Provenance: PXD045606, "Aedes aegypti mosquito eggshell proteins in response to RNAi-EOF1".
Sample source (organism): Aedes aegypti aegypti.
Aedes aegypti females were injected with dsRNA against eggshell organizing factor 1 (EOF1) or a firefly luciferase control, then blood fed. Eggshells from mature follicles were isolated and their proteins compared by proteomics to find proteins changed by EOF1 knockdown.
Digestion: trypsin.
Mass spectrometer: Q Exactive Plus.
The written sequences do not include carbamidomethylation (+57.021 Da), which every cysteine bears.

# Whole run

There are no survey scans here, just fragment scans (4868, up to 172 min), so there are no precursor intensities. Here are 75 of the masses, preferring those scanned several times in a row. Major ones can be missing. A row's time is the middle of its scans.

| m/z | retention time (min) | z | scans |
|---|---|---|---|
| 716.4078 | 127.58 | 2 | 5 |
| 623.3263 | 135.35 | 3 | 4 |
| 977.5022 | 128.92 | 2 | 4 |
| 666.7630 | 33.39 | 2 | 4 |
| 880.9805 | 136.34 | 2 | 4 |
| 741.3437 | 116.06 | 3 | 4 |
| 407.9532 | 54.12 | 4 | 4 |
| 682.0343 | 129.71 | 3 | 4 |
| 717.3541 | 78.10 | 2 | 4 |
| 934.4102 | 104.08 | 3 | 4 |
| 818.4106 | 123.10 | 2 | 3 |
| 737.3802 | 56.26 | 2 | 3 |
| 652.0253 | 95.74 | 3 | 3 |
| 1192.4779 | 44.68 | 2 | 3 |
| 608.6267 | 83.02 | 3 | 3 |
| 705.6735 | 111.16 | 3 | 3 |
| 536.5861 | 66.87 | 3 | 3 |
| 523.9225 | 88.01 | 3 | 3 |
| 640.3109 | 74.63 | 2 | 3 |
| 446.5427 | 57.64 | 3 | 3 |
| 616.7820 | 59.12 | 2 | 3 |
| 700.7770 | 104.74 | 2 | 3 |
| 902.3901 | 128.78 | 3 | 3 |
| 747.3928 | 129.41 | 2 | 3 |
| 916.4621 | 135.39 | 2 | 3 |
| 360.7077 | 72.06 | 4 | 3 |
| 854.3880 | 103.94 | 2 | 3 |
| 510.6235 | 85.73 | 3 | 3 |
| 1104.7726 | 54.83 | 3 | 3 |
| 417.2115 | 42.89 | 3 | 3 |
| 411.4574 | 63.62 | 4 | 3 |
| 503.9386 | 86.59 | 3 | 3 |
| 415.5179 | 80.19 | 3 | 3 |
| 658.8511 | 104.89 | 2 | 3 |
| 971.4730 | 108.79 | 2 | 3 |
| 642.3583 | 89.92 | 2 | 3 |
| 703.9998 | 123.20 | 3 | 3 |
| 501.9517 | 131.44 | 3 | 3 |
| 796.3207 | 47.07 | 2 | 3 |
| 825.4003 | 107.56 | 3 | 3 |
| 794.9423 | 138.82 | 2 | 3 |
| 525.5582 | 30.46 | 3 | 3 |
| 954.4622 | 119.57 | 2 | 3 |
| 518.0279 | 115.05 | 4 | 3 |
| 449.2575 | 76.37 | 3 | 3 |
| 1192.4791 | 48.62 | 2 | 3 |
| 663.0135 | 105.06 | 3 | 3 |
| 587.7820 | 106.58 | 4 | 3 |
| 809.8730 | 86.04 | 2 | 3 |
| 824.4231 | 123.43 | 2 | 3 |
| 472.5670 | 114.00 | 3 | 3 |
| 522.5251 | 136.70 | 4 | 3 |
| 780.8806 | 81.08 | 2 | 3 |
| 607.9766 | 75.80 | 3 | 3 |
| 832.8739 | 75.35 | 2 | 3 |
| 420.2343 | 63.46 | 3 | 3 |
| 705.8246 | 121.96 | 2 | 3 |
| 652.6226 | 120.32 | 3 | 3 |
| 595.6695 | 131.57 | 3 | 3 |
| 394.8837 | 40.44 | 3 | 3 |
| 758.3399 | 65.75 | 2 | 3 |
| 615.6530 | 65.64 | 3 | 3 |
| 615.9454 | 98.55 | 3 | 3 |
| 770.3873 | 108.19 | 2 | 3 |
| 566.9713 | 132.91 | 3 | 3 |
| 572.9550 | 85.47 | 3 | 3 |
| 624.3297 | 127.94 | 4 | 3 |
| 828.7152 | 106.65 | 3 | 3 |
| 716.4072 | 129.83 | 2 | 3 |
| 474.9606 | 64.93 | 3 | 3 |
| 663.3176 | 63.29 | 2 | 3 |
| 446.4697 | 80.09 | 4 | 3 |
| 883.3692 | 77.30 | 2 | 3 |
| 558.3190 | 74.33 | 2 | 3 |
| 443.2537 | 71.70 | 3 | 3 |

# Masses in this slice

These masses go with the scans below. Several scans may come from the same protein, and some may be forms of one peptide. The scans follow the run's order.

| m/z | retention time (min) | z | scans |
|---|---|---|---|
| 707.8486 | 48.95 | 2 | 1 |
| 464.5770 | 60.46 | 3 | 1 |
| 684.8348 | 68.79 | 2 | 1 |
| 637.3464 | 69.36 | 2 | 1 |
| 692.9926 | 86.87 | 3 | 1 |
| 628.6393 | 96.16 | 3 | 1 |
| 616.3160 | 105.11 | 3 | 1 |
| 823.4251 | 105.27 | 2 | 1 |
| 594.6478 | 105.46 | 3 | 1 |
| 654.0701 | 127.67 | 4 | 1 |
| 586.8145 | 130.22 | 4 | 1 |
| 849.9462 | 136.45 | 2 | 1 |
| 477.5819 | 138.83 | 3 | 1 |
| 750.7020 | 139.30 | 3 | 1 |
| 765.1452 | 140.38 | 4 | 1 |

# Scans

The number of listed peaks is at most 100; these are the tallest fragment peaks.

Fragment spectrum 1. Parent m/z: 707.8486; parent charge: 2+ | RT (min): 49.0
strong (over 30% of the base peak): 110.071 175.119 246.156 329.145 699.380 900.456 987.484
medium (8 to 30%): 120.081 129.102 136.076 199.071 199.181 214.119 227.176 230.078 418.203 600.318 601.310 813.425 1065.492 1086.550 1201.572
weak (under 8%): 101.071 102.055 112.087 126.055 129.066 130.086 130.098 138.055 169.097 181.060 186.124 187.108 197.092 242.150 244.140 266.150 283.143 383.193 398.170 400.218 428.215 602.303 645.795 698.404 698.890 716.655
Plausible peptides:
1) VNDVSSNPAIGDAR, confident
Source protein: Laminin A chain (AaeL_AAEL008773, Q16XT3)
Fragment annotation:
175.12: y1
246.16: y2
418.20: y4
699.38: y7
813.43: y8
900.46: y9
987.48: y10
1086.55: y11
1201.57: y12
214.12: b2
329.15: b3
428.22: b4
197.09: b2-NH3
186.12: a2
400.22: a4
169.10: internal PA
187.11: internal VS
230.08: internal ND
242.15: internal AIG
283.14: internal NPA
112.09: R-NH3 immonium

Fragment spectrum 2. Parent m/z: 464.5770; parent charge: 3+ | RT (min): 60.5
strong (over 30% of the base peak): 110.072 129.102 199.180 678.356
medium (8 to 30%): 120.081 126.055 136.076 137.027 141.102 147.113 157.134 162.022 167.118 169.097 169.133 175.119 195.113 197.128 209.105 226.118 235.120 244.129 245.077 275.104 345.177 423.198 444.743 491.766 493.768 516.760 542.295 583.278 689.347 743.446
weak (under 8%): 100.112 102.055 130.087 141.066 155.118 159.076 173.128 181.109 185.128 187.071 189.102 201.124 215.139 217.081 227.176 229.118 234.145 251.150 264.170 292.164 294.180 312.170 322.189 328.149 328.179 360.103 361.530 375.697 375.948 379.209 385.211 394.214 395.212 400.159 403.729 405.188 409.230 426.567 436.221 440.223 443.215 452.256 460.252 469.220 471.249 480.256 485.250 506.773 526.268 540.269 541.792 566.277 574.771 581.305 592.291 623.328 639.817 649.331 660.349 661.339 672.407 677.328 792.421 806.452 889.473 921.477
Plausible peptides:
1) LLDEDKPTTGFR, confident
Source protein: Laminin A chain (AaeL_AAEL008773, Q16XT3)
Fragment annotation:
175.12: y1
322.19: y2
379.21: y3
480.26: y4
581.31: y5
678.36: y6
806.45: y7
403.73: y7 2+
921.48: y8
583.28: y10 2+
639.82: y11 2+
227.18: b2
471.25: b4
660.35: y6-H2O
395.21: y7-NH3 2+
516.76: y9-H2O 2+
199.18: a2
360.10: internal DED
102.06: E immonium
120.08: F immonium

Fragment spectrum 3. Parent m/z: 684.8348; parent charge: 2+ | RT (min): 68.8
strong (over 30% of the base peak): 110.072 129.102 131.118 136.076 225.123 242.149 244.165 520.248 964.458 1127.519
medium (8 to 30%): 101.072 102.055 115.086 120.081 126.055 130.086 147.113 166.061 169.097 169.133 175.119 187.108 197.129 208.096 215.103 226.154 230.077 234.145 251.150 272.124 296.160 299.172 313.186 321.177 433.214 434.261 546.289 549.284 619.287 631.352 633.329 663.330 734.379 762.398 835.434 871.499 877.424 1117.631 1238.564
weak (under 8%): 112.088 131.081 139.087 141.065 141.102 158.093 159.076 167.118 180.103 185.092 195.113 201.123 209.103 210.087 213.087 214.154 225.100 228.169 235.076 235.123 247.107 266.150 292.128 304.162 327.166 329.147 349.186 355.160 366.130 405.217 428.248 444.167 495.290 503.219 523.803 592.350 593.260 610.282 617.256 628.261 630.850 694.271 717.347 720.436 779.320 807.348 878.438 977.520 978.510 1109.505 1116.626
Plausible peptides:
1) IQYSDVNDLSSK, confident
Source protein: Laminin A chain (AaeL_AAEL008773, Q16XT3)
Fragment annotation:
147.11: y1
234.15: y2
321.18: y3
434.26: y4
549.28: y5
663.33: y6
762.40: y7
877.42: y8
964.46: y9
1127.52: y10
242.15: b2
405.22: b3
129.10: y1-H2O
130.09: y1-NH3
1109.51: y10-H2O
619.29: y11-H2O 2+
225.12: b2-NH3
214.15: a2
329.15: internal DVN
366.13: internal YSD
101.07: Q immonium
136.08: Y immonium

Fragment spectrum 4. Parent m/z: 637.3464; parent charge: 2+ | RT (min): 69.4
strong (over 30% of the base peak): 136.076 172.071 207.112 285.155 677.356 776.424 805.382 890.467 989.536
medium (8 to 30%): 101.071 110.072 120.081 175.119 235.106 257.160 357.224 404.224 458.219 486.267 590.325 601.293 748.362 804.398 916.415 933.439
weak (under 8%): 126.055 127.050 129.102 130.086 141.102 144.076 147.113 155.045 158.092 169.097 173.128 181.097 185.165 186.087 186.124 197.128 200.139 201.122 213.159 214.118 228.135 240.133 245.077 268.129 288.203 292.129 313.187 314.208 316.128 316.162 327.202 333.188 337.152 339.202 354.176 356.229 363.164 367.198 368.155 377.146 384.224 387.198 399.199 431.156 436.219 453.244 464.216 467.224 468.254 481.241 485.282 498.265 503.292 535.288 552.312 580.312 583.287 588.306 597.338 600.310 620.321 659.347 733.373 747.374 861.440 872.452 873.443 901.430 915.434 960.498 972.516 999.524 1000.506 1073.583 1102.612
Plausible peptides:
1) GNIVNVSSVAGTR, confident
Source protein: AAEL008152-PA (AaeL_AAEL008152, A0A1S4FIW6)
Fragment annotation:
175.12: y1
333.19: y3
404.22: y4
503.29: y5
590.33: y6
677.36: y7
776.42: y8
890.47: y9
989.54: y10
1102.61: y11
172.07: b2
285.16: b3
384.22: b4
498.27: b5
597.34: b6
158.09: y1-NH3
316.16: y3-NH3
387.20: y4-NH3
485.28: y5-H2O
486.27: y5-NH3
659.35: y7-H2O
872.45: y9-H2O
873.44: y9-NH3
972.52: y10-NH3
155.05: b2-NH3
268.13: b3-NH3
367.20: b4-NH3
481.24: b5-NH3
580.31: b6-NH3
144.08: a2
257.16: a3
356.23: a4
185.17: internal IV-CO
186.12: internal VN-CO
200.14: internal NI-CO
213.16: internal IV
214.12: internal VN
228.14: internal NI
313.19: internal VNV
327.20: internal NIV

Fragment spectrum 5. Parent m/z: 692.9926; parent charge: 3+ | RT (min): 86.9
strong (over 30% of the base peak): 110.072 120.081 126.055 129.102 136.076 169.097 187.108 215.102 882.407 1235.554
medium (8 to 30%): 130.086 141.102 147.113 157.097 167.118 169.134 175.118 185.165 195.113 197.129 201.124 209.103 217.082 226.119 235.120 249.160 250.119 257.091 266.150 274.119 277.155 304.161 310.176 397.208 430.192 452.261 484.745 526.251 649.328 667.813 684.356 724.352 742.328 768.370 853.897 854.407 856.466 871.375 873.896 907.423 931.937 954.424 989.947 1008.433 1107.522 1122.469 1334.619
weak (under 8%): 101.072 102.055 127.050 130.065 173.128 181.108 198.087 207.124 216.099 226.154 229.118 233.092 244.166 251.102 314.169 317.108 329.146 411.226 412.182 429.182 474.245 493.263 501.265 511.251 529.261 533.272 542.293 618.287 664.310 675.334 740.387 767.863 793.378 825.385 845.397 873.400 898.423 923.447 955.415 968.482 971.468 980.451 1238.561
Plausible peptides:
1) VDVGGDSLVLNHETDESYK, confident
Source protein: beta-N-acetylhexosaminidase (AaeL_AAEL004661, Q17C82)
Fragment annotation:
147.11: y1
310.18: y2
397.21: y3
526.25: y4
742.33: y6
871.38: y7
1008.43: y8
1122.47: y9
1235.55: y10
1334.62: y11
667.81: y11 2+
724.35: y12 2+
825.39: y14 2+
853.90: y15 2+
882.41: y16 2+
931.94: y17 2+
215.10: b2
314.17: b3
129.10: y1-H2O
130.09: y1-NH3
873.40: y16-H2O 2+
873.90: y16-NH3 2+
980.45: y18-H2O 2+
187.11: a2
157.10: internal VG
173.13: internal SL-CO
201.12: internal SL
217.08: internal TD
233.09: internal SY-H2O
251.10: internal SY
317.11: internal GGDS
329.15: internal DVGG
102.06: E immonium
110.07: H immonium
136.08: Y immonium

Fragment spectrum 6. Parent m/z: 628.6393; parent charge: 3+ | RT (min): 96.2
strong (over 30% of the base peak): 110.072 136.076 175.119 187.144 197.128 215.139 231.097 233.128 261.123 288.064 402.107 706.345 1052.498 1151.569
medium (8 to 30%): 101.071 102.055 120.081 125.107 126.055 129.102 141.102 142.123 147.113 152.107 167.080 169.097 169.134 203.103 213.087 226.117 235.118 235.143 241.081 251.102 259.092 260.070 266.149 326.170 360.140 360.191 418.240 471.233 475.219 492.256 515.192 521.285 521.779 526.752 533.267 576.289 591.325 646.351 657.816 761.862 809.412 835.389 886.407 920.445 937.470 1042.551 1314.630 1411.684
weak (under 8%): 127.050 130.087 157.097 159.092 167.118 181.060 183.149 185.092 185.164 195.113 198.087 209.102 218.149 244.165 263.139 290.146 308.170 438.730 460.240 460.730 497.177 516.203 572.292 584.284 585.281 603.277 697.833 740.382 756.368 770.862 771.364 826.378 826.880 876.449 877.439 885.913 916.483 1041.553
Plausible peptides:
1) LTEEPYVDQYLDKDR, confident
Source protein: beta-N-acetylhexosaminidase (AaeL_AAEL004661, Q17C82)
Fragment annotation:
175.12: y1
290.15: y2
418.24: y3
533.27: y4
646.35: y5
809.41: y6
937.47: y7
1052.50: y8
526.75: y8 2+
1151.57: y9
576.29: y9 2+
1314.63: y10
657.82: y10 2+
1411.68: y11
706.35: y11 2+
770.86: y12 2+
835.39: y13 2+
885.91: y14 2+
215.14: b2
920.45: y7-NH3
460.73: y7-NH3 2+
697.83: y11-NH3 2+
761.86: y12-H2O 2+
826.38: y13-H2O 2+
826.88: y13-NH3 2+
197.13: b2-H2O
326.17: b3-H2O
187.14: a2
203.10: internal TE-CO
213.09: internal TE-H2O
231.10: internal TE
233.13: internal PY-CO
235.14: internal YV-CO
241.08: internal EE-H2O
259.09: internal EE
261.12: internal PY
263.14: internal YV
360.14: internal TEE
360.19: internal PYV
475.22: internal PYVD
603.28: internal PYVDQ
101.07: Q immonium
102.06: E immonium
136.08: Y immonium
771.36: y12 2+ 13C
886.41: y14 2+ 13C

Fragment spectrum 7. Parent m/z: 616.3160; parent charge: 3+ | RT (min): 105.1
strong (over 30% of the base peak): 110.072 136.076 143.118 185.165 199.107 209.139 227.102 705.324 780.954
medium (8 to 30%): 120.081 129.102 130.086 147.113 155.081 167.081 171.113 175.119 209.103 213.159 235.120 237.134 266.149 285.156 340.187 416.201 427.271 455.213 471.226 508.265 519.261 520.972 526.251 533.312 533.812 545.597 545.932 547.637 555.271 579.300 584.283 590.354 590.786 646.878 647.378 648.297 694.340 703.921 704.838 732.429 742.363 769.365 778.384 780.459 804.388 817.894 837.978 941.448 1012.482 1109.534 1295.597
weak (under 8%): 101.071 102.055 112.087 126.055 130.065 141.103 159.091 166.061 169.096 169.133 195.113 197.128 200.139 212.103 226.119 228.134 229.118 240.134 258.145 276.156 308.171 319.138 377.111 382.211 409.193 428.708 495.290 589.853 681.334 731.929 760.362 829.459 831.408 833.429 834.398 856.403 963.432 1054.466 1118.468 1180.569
Plausible peptides:
1) VIPELDAPAHVGEGWEK, confident
Source protein: beta-N-acetylhexosaminidase (AaeL_AAEL004661, Q17C82)
Fragment annotation:
147.11: y1
276.16: y2
648.30: y5
705.32: y6
804.39: y7
941.45: y8
471.23: y8 2+
1012.48: y9
1109.53: y10
555.27: y10 2+
1180.57: y11
590.79: y11 2+
1295.60: y12
704.84: y13 2+
769.37: y14 2+
817.89: y15 2+
545.60: y15 3+
213.16: b2
129.10: y1-H2O
130.09: y1-NH3
258.15: y2-H2O
760.36: y14-H2O 2+
185.17: a2
240.13: internal APA
308.17: internal AHV
340.19: internal IPE
455.21: internal PELD
526.25: internal PELDA
102.06: E immonium
110.07: H immonium
159.09: W immonium
545.93: y15 3+ 13C

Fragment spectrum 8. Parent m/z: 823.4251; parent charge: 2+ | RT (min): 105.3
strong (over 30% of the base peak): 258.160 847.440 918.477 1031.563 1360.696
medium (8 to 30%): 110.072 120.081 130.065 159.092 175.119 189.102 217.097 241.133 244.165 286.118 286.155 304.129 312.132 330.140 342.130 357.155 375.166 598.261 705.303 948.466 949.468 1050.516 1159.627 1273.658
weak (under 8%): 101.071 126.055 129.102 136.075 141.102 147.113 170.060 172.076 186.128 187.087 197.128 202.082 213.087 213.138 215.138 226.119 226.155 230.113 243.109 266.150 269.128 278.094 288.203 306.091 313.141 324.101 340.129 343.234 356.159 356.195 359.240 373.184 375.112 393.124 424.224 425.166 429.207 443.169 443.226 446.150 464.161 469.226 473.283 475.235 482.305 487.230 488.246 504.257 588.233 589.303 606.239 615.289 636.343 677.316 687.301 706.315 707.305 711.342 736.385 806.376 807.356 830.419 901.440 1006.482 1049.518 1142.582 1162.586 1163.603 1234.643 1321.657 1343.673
Plausible peptides:
1) WVSNQLAPNYNALR, confident
Source protein: Putative gamma-interferon inducible lysosomal thiol reductase (110678498, A0A0P6IX56)
Fragment annotation:
175.12: y1
288.20: y2
359.24: y3
473.28: y4
636.34: y5
847.44: y7
424.22: y7 2+
918.48: y8
1031.56: y9
1159.63: y10
1273.66: y11
1360.70: y12
286.16: b2
373.18: b3
487.23: b4
615.29: b5
830.42: y7-NH3
1343.67: y12-NH3
598.26: b5-NH3
711.34: b6-NH3
258.16: a2
202.08: internal SN
243.11: internal NQ
312.13: internal SNQ-H2O
330.14: internal SNQ
356.20: internal NQL
375.17: internal PNY
429.21: internal VSNQ
443.23: internal SNQL
101.07: Q immonium
136.08: Y immonium
159.09: W immonium

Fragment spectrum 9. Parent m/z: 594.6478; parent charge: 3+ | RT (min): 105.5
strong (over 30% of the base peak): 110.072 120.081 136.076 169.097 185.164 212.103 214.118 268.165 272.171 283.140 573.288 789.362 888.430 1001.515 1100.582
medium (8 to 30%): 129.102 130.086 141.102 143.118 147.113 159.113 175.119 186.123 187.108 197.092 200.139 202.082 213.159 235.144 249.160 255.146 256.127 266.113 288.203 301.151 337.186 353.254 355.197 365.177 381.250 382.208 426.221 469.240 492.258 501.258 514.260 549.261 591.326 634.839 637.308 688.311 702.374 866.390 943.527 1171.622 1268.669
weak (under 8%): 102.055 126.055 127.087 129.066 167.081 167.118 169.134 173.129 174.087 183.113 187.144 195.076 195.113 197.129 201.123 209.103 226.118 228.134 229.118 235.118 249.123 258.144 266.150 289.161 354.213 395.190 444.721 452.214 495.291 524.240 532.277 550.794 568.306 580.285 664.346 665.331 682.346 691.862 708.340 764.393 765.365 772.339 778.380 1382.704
Plausible peptides:
1) VNSVNPAVIVTDFHNR, confident
Source protein: AAEL008152-PA (AaeL_AAEL008152, A0A1S4FIW6)
Fragment annotation:
175.12: y1
289.16: y2
426.22: y3
573.29: y4
688.31: y5
789.36: y6
888.43: y7
444.72: y7 2+
1001.52: y8
501.26: y8 2+
1100.58: y9
550.79: y9 2+
1171.62: y10
1268.67: y11
634.84: y11 2+
1382.70: y12
691.86: y12 2+
214.12: b2
301.15: b3
514.26: b5
682.35: b7
772.34: y6-NH3
492.26: y8-H2O 2+
197.09: b2-NH3
283.14: b3-H2O
382.21: b4-H2O
664.35: b7-H2O
665.33: b7-NH3
764.39: b8-NH3
186.12: a2
141.10: internal PA-CO
159.11: internal SV-CO
169.10: internal PA
173.13: internal VT-CO
174.09: internal NS-CO
183.11: internal VT-H2O
185.16: internal VI-CO
187.11: internal SV
201.12: internal VT
202.08: internal NS
212.10: internal NP
213.16: internal VI
268.17: internal PAV
381.25: internal PAVI
110.07: H immonium
120.08: F immonium

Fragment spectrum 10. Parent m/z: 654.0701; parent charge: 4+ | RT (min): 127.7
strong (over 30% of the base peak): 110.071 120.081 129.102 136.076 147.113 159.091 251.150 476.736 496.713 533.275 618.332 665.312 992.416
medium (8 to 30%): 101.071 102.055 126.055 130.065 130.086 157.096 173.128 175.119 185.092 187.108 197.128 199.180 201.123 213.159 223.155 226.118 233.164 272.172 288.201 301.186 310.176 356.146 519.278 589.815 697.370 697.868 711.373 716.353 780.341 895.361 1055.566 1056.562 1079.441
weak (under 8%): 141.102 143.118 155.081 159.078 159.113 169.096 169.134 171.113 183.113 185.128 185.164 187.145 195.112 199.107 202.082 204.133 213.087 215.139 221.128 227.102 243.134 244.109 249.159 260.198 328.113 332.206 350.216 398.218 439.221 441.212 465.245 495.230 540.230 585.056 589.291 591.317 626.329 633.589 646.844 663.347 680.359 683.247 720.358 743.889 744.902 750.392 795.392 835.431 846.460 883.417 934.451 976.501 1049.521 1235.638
Plausible peptides:
1) KNEFPHQALLGWISPDDPEEYK, confident
Source protein: AAEL010867-PA (AaeL_AAEL010867, Q16RR3)
Fragment annotation:
147.11: y1
310.18: y2
439.22: y3
665.31: y5
780.34: y6
895.36: y7
992.42: y8
496.71: y8 2+
1079.44: y9
540.23: y9 2+
441.21: b7 2+
476.74: b8 2+
533.28: b9 2+
589.82: b10 2+
1235.64: b11
618.33: b11 2+
711.37: b12 2+
129.10: y1-H2O
130.09: y1-NH3
226.12: b2-NH3
934.45: b8-H2O
143.12: internal LG-CO
157.10: internal SP-CO
171.11: internal LG
173.13: internal IS-CO
183.11: internal IS-H2O
185.09: internal SP
185.13: internal AL
199.11: internal PE-CO
201.12: internal IS
213.09: internal PD
227.10: internal PE
244.11: internal GW
328.11: internal PDD
356.15: internal PEE
683.25: internal PDDPEE
101.07: Q immonium
102.06: E immonium
110.07: H immonium
120.08: F immonium
136.08: Y immonium
159.09: W immonium

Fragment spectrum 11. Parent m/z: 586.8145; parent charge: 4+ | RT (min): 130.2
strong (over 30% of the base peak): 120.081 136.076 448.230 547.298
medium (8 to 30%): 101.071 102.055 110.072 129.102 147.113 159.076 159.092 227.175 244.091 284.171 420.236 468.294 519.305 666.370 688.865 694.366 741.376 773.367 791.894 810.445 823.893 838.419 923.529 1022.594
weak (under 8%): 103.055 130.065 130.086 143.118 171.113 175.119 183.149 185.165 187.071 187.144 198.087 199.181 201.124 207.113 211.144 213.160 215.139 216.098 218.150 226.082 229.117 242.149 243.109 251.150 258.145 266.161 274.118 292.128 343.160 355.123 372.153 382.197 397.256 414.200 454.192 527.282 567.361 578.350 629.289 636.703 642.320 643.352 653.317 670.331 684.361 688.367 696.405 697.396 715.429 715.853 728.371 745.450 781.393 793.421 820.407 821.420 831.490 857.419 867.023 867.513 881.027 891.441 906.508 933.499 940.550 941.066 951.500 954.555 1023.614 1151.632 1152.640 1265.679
Plausible peptides:
1) RGYAVFSGLQNEVINEVAIHK, confident
Source protein: Laminin A chain (AaeL_AAEL008773, Q16XT3)
Fragment annotation:
147.11: y1
284.17: y2
397.26: y3
468.29: y4
567.36: y5
696.41: y6
810.45: y7
923.53: y8
1022.59: y9
1151.63: y10
1265.68: y11
448.23: b4
547.30: b5
694.37: b6
781.39: b7
838.42: b8
951.50: b9
129.10: y1-H2O
130.09: y1-NH3
266.16: y2-H2O
793.42: y7-NH3
906.51: y8-NH3
688.37: y12-H2O 2+
688.87: y12-NH3 2+
382.20: b7-H2O 2+
820.41: b8-H2O
933.50: b9-H2O
653.32: b12-NH3 2+
420.24: a4
519.31: a5
666.37: a6
143.12: internal AV-CO
171.11: internal AV
185.17: internal VI-CO
201.12: internal EV-CO
213.16: internal VI
216.10: internal NE-CO
226.08: internal NE-H2O
229.12: internal EV
242.15: internal LQ
243.11: internal QN
244.09: internal NE
251.15: internal IH
258.15: internal SGL
292.13: internal GYA
343.16: internal NEV
372.15: internal QNE
414.20: internal NEVA
101.07: Q immonium
102.06: E immonium
110.07: H immonium
120.08: F immonium
136.08: Y immonium
1152.64: y10 13C

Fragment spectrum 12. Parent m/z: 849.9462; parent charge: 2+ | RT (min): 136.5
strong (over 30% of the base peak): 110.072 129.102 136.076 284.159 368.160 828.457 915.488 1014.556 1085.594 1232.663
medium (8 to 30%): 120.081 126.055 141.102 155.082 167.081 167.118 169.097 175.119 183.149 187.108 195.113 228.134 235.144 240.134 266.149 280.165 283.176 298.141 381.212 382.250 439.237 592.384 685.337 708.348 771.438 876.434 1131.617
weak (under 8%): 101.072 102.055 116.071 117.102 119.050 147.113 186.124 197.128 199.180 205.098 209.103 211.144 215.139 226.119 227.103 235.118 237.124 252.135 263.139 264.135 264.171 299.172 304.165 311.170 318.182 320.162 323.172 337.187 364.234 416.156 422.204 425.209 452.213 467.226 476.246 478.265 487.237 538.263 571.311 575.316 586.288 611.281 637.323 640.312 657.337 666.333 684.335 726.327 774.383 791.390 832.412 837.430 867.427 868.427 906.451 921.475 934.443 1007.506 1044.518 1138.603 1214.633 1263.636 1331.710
Plausible peptides:
1) FGYVFAVSGPVVTAER, confident
Source protein: V-type proton ATPase catalytic subunit A (VhaA, O16109)
Fragment annotation:
175.12: y1
304.17: y2
476.25: y4
575.32: y5
771.44: y7
828.46: y8
915.49: y9
1014.56: y10
1085.59: y11
1232.66: y12
205.10: b2
368.16: b3
467.23: b4
685.34: b6
1007.51: b10-H2O
439.24: a4
657.34: a6
318.18: internal VFA
320.16: internal GYV
102.06: E immonium
120.08: F immonium
136.08: Y immonium

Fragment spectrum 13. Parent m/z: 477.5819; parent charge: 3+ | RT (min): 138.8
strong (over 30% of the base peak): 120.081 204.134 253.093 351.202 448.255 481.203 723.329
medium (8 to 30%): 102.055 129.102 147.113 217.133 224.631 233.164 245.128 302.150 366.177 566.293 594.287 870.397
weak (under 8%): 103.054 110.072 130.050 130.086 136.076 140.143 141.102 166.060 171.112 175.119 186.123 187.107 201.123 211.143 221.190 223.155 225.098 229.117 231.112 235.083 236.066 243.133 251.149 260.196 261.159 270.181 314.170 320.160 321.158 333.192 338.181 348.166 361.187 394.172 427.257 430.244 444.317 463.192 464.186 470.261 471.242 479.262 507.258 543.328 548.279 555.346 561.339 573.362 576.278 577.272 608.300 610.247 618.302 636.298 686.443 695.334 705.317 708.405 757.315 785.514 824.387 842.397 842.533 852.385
Plausible peptides:
1) DHIDLEFIPFGK, confident
Source protein: Putative gamma-interferon inducible lysosomal thiol reductase (110678498, A0A0P6IX56)
Fragment annotation:
147.11: y1
204.13: y2
351.20: y3
448.26: y4
224.63: y4 2+
561.34: y5
708.41: y6
253.09: b2
366.18: b3
481.20: b4
594.29: b5
723.33: b6
870.40: b7
129.10: y1-H2O
130.09: y1-NH3
186.12: y2-H2O
187.11: y2-NH3
333.19: y3-H2O
430.24: y4-H2O
235.08: b2-H2O
348.17: b3-H2O
463.19: b4-H2O
576.28: b5-H2O
705.32: b6-H2O
852.39: b7-H2O
225.10: a2
338.18: a3
566.29: a5
695.33: a6
201.12: internal ID-CO
211.14: internal IP
217.13: internal PF-CO
223.16: internal HI-CO
229.12: internal ID
233.16: internal FI-CO
243.13: internal LE
245.13: internal PF
251.15: internal HI
261.16: internal FI
302.15: internal PFG
471.24: internal IDLE
479.26: internal HIDL
102.06: E immonium
110.07: H immonium
120.08: F immonium

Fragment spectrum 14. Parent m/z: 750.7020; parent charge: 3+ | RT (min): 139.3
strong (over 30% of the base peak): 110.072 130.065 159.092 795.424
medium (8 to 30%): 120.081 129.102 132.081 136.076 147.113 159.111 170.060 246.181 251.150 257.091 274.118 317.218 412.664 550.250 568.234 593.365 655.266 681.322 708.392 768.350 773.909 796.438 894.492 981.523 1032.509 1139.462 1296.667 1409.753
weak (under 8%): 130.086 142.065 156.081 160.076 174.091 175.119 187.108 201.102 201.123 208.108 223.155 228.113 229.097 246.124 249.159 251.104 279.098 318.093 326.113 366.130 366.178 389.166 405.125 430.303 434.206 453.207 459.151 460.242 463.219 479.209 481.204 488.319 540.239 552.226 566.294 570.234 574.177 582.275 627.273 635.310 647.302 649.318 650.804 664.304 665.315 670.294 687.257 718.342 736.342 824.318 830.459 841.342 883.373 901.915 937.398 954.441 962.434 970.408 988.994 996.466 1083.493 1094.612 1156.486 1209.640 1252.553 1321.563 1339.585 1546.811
Plausible peptides:
1) WSSDDIHISDISVSDYIAVK, confident
Source protein: AAEL013625-PA (AaeL_AAEL013625, A6KW78)
Fragment annotation:
147.11: y1
246.18: y2
317.22: y3
159.11: y3 2+
430.30: y4
593.37: y5
708.39: y6
795.42: y7
894.49: y8
981.52: y9
1094.61: y10
1209.64: y11
1296.67: y12
1409.75: y13
1546.81: y14
773.91: y14 2+
988.99: y18 2+
1032.51: y19 2+
274.12: b2
841.34: b7
1156.49: b10
129.10: y1-H2O
130.09: y1-NH3
246.12: a2
187.11: internal SV
201.12: internal IS
223.16: internal IH-CO
251.10: internal DY-CO
251.15: internal IH
279.10: internal DY
318.09: internal SDD
366.13: internal SDY
366.18: internal DIH
389.17: internal SVSD
405.13: internal SSDD
453.21: internal HISD
463.22: internal DYIA
481.20: internal DDIH
110.07: H immonium
136.08: Y immonium
159.09: W immonium

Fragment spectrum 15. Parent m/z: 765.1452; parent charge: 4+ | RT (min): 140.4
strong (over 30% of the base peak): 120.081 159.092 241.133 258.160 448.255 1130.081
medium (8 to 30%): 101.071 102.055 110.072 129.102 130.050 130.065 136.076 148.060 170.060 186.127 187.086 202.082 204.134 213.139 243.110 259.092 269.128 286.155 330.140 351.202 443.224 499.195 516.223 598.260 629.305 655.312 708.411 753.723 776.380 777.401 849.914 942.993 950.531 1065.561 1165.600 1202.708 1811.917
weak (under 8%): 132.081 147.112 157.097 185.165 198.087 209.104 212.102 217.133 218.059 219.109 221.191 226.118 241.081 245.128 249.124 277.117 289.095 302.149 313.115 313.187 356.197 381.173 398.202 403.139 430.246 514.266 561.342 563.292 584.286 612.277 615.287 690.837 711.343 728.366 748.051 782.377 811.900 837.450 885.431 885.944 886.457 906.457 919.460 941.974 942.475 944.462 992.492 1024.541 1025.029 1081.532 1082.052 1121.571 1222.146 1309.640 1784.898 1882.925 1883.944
Compared with scan 8, the neutral mass is about 1411.72 Da heavier. Shared peaks include that scan's b2 and b5. Shifted by that mass, divided by the ion's charge: scan 8's y7 2+ to 1130.08 (y19 2+ here).
Plausible peptides:
1) WVSNQLAPNYNALRDHIDLEFIPFGK, confident
Source protein: Putative gamma-interferon inducible lysosomal thiol reductase (110678498, A0A0P6IX56)
Fragment annotation:
147.11: y1
204.13: y2
351.20: y3
448.26: y4
561.34: y5
708.41: y6
837.45: y7
950.53: y8
1065.56: y9
942.99: y16 2+
1024.54: y17 2+
1130.08: y19 2+
753.72: y19 3+
1165.60: y20 2+
777.40: y20 3+
1222.15: y21 2+
286.16: b2
615.29: b5
728.37: b6
129.10: y1-H2O
430.25: y4-H2O
1121.57: y19-NH3 2+
598.26: b5-NH3
711.34: b6-NH3
782.38: b7-NH3
992.49: b9-H2O
258.16: a2
202.08: internal SN
212.10: internal PN
217.13: internal PF-CO
243.11: internal NQ
245.13: internal PF
249.12: internal EF-CO
277.12: internal EF
302.15: internal PFG
313.19: internal QLA
330.14: internal SNQ
443.22: internal SNQL
101.07: Q immonium
102.06: E immonium
110.07: H immonium
120.08: F immonium
136.08: Y immonium
159.09: W immonium

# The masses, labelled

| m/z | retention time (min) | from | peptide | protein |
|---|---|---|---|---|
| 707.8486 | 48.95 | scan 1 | VNDVSSNPAIGDAR | Laminin A chain (Q16XT3) |
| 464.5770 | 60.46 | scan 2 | LLDEDKPTTGFR | Laminin A chain (Q16XT3) |
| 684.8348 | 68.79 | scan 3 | IQYSDVNDLSSK | Laminin A chain (Q16XT3) |
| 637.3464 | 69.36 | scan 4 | GNIVNVSSVAGTR | AAEL008152-PA (A0A1S4FIW6) |
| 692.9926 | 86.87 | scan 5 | VDVGGDSLVLNHETDESYK | beta-N-acetylhexosaminidase (Q17C82) |
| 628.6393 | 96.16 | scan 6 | LTEEPYVDQYLDKDR | beta-N-acetylhexosaminidase (Q17C82) |
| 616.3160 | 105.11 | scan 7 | VIPELDAPAHVGEGWEK | beta-N-acetylhexosaminidase (Q17C82) |
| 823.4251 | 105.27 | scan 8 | WVSNQLAPNYNALR | Putative gamma-interferon inducible lysosomal thiol reductase (A0A0P6IX56) |
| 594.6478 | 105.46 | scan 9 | VNSVNPAVIVTDFHNR | AAEL008152-PA (A0A1S4FIW6) |
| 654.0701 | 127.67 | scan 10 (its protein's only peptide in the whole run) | KNEFPHQALLGWISPDDPEEYK | AAEL010867-PA (Q16RR3) (rests on one peptide) |
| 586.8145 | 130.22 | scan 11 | RGYAVFSGLQNEVINEVAIHK | Laminin A chain (Q16XT3) |
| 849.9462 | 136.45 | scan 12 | FGYVFAVSGPVVTAER | VhaA |
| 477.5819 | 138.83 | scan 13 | DHIDLEFIPFGK | Putative gamma-interferon inducible lysosomal thiol reductase (A0A0P6IX56) |
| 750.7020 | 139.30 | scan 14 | WSSDDIHISDISVSDYIAVK | AAEL013625-PA (A6KW78) |
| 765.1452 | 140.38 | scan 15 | WVSNQLAPNYNALRDHIDLEFIPFGK | Putative gamma-interferon inducible lysosomal thiol reductase (A0A0P6IX56) |

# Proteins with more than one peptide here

- Scans 1, 2, 3 and 11: 4 peptides of Laminin A chain (AaeL_AAEL008773, Q16XT3). These scans cover residues 865-885, 2196-2207, 2867-2878 and 3625-3638 of its 3701 residues.
- Scans 4 and 9: 2 peptides of AAEL008152-PA (AaeL_AAEL008152, A0A1S4FIW6). These scans cover residues 134-146 and 179-194 of its 256 residues.
- Scans 5, 6 and 7: 3 peptides of beta-N-acetylhexosaminidase (AaeL_AAEL004661, Q17C82). These scans cover residues 152-170, 312-328 and 446-460 of its 616 residues.
- Scans 8, 13 and 15: 3 peptides of Putative gamma-interferon inducible lysosomal thiol reductase (110678498, A0A0P6IX56). These scans cover residues 37-62 of its 194 residues.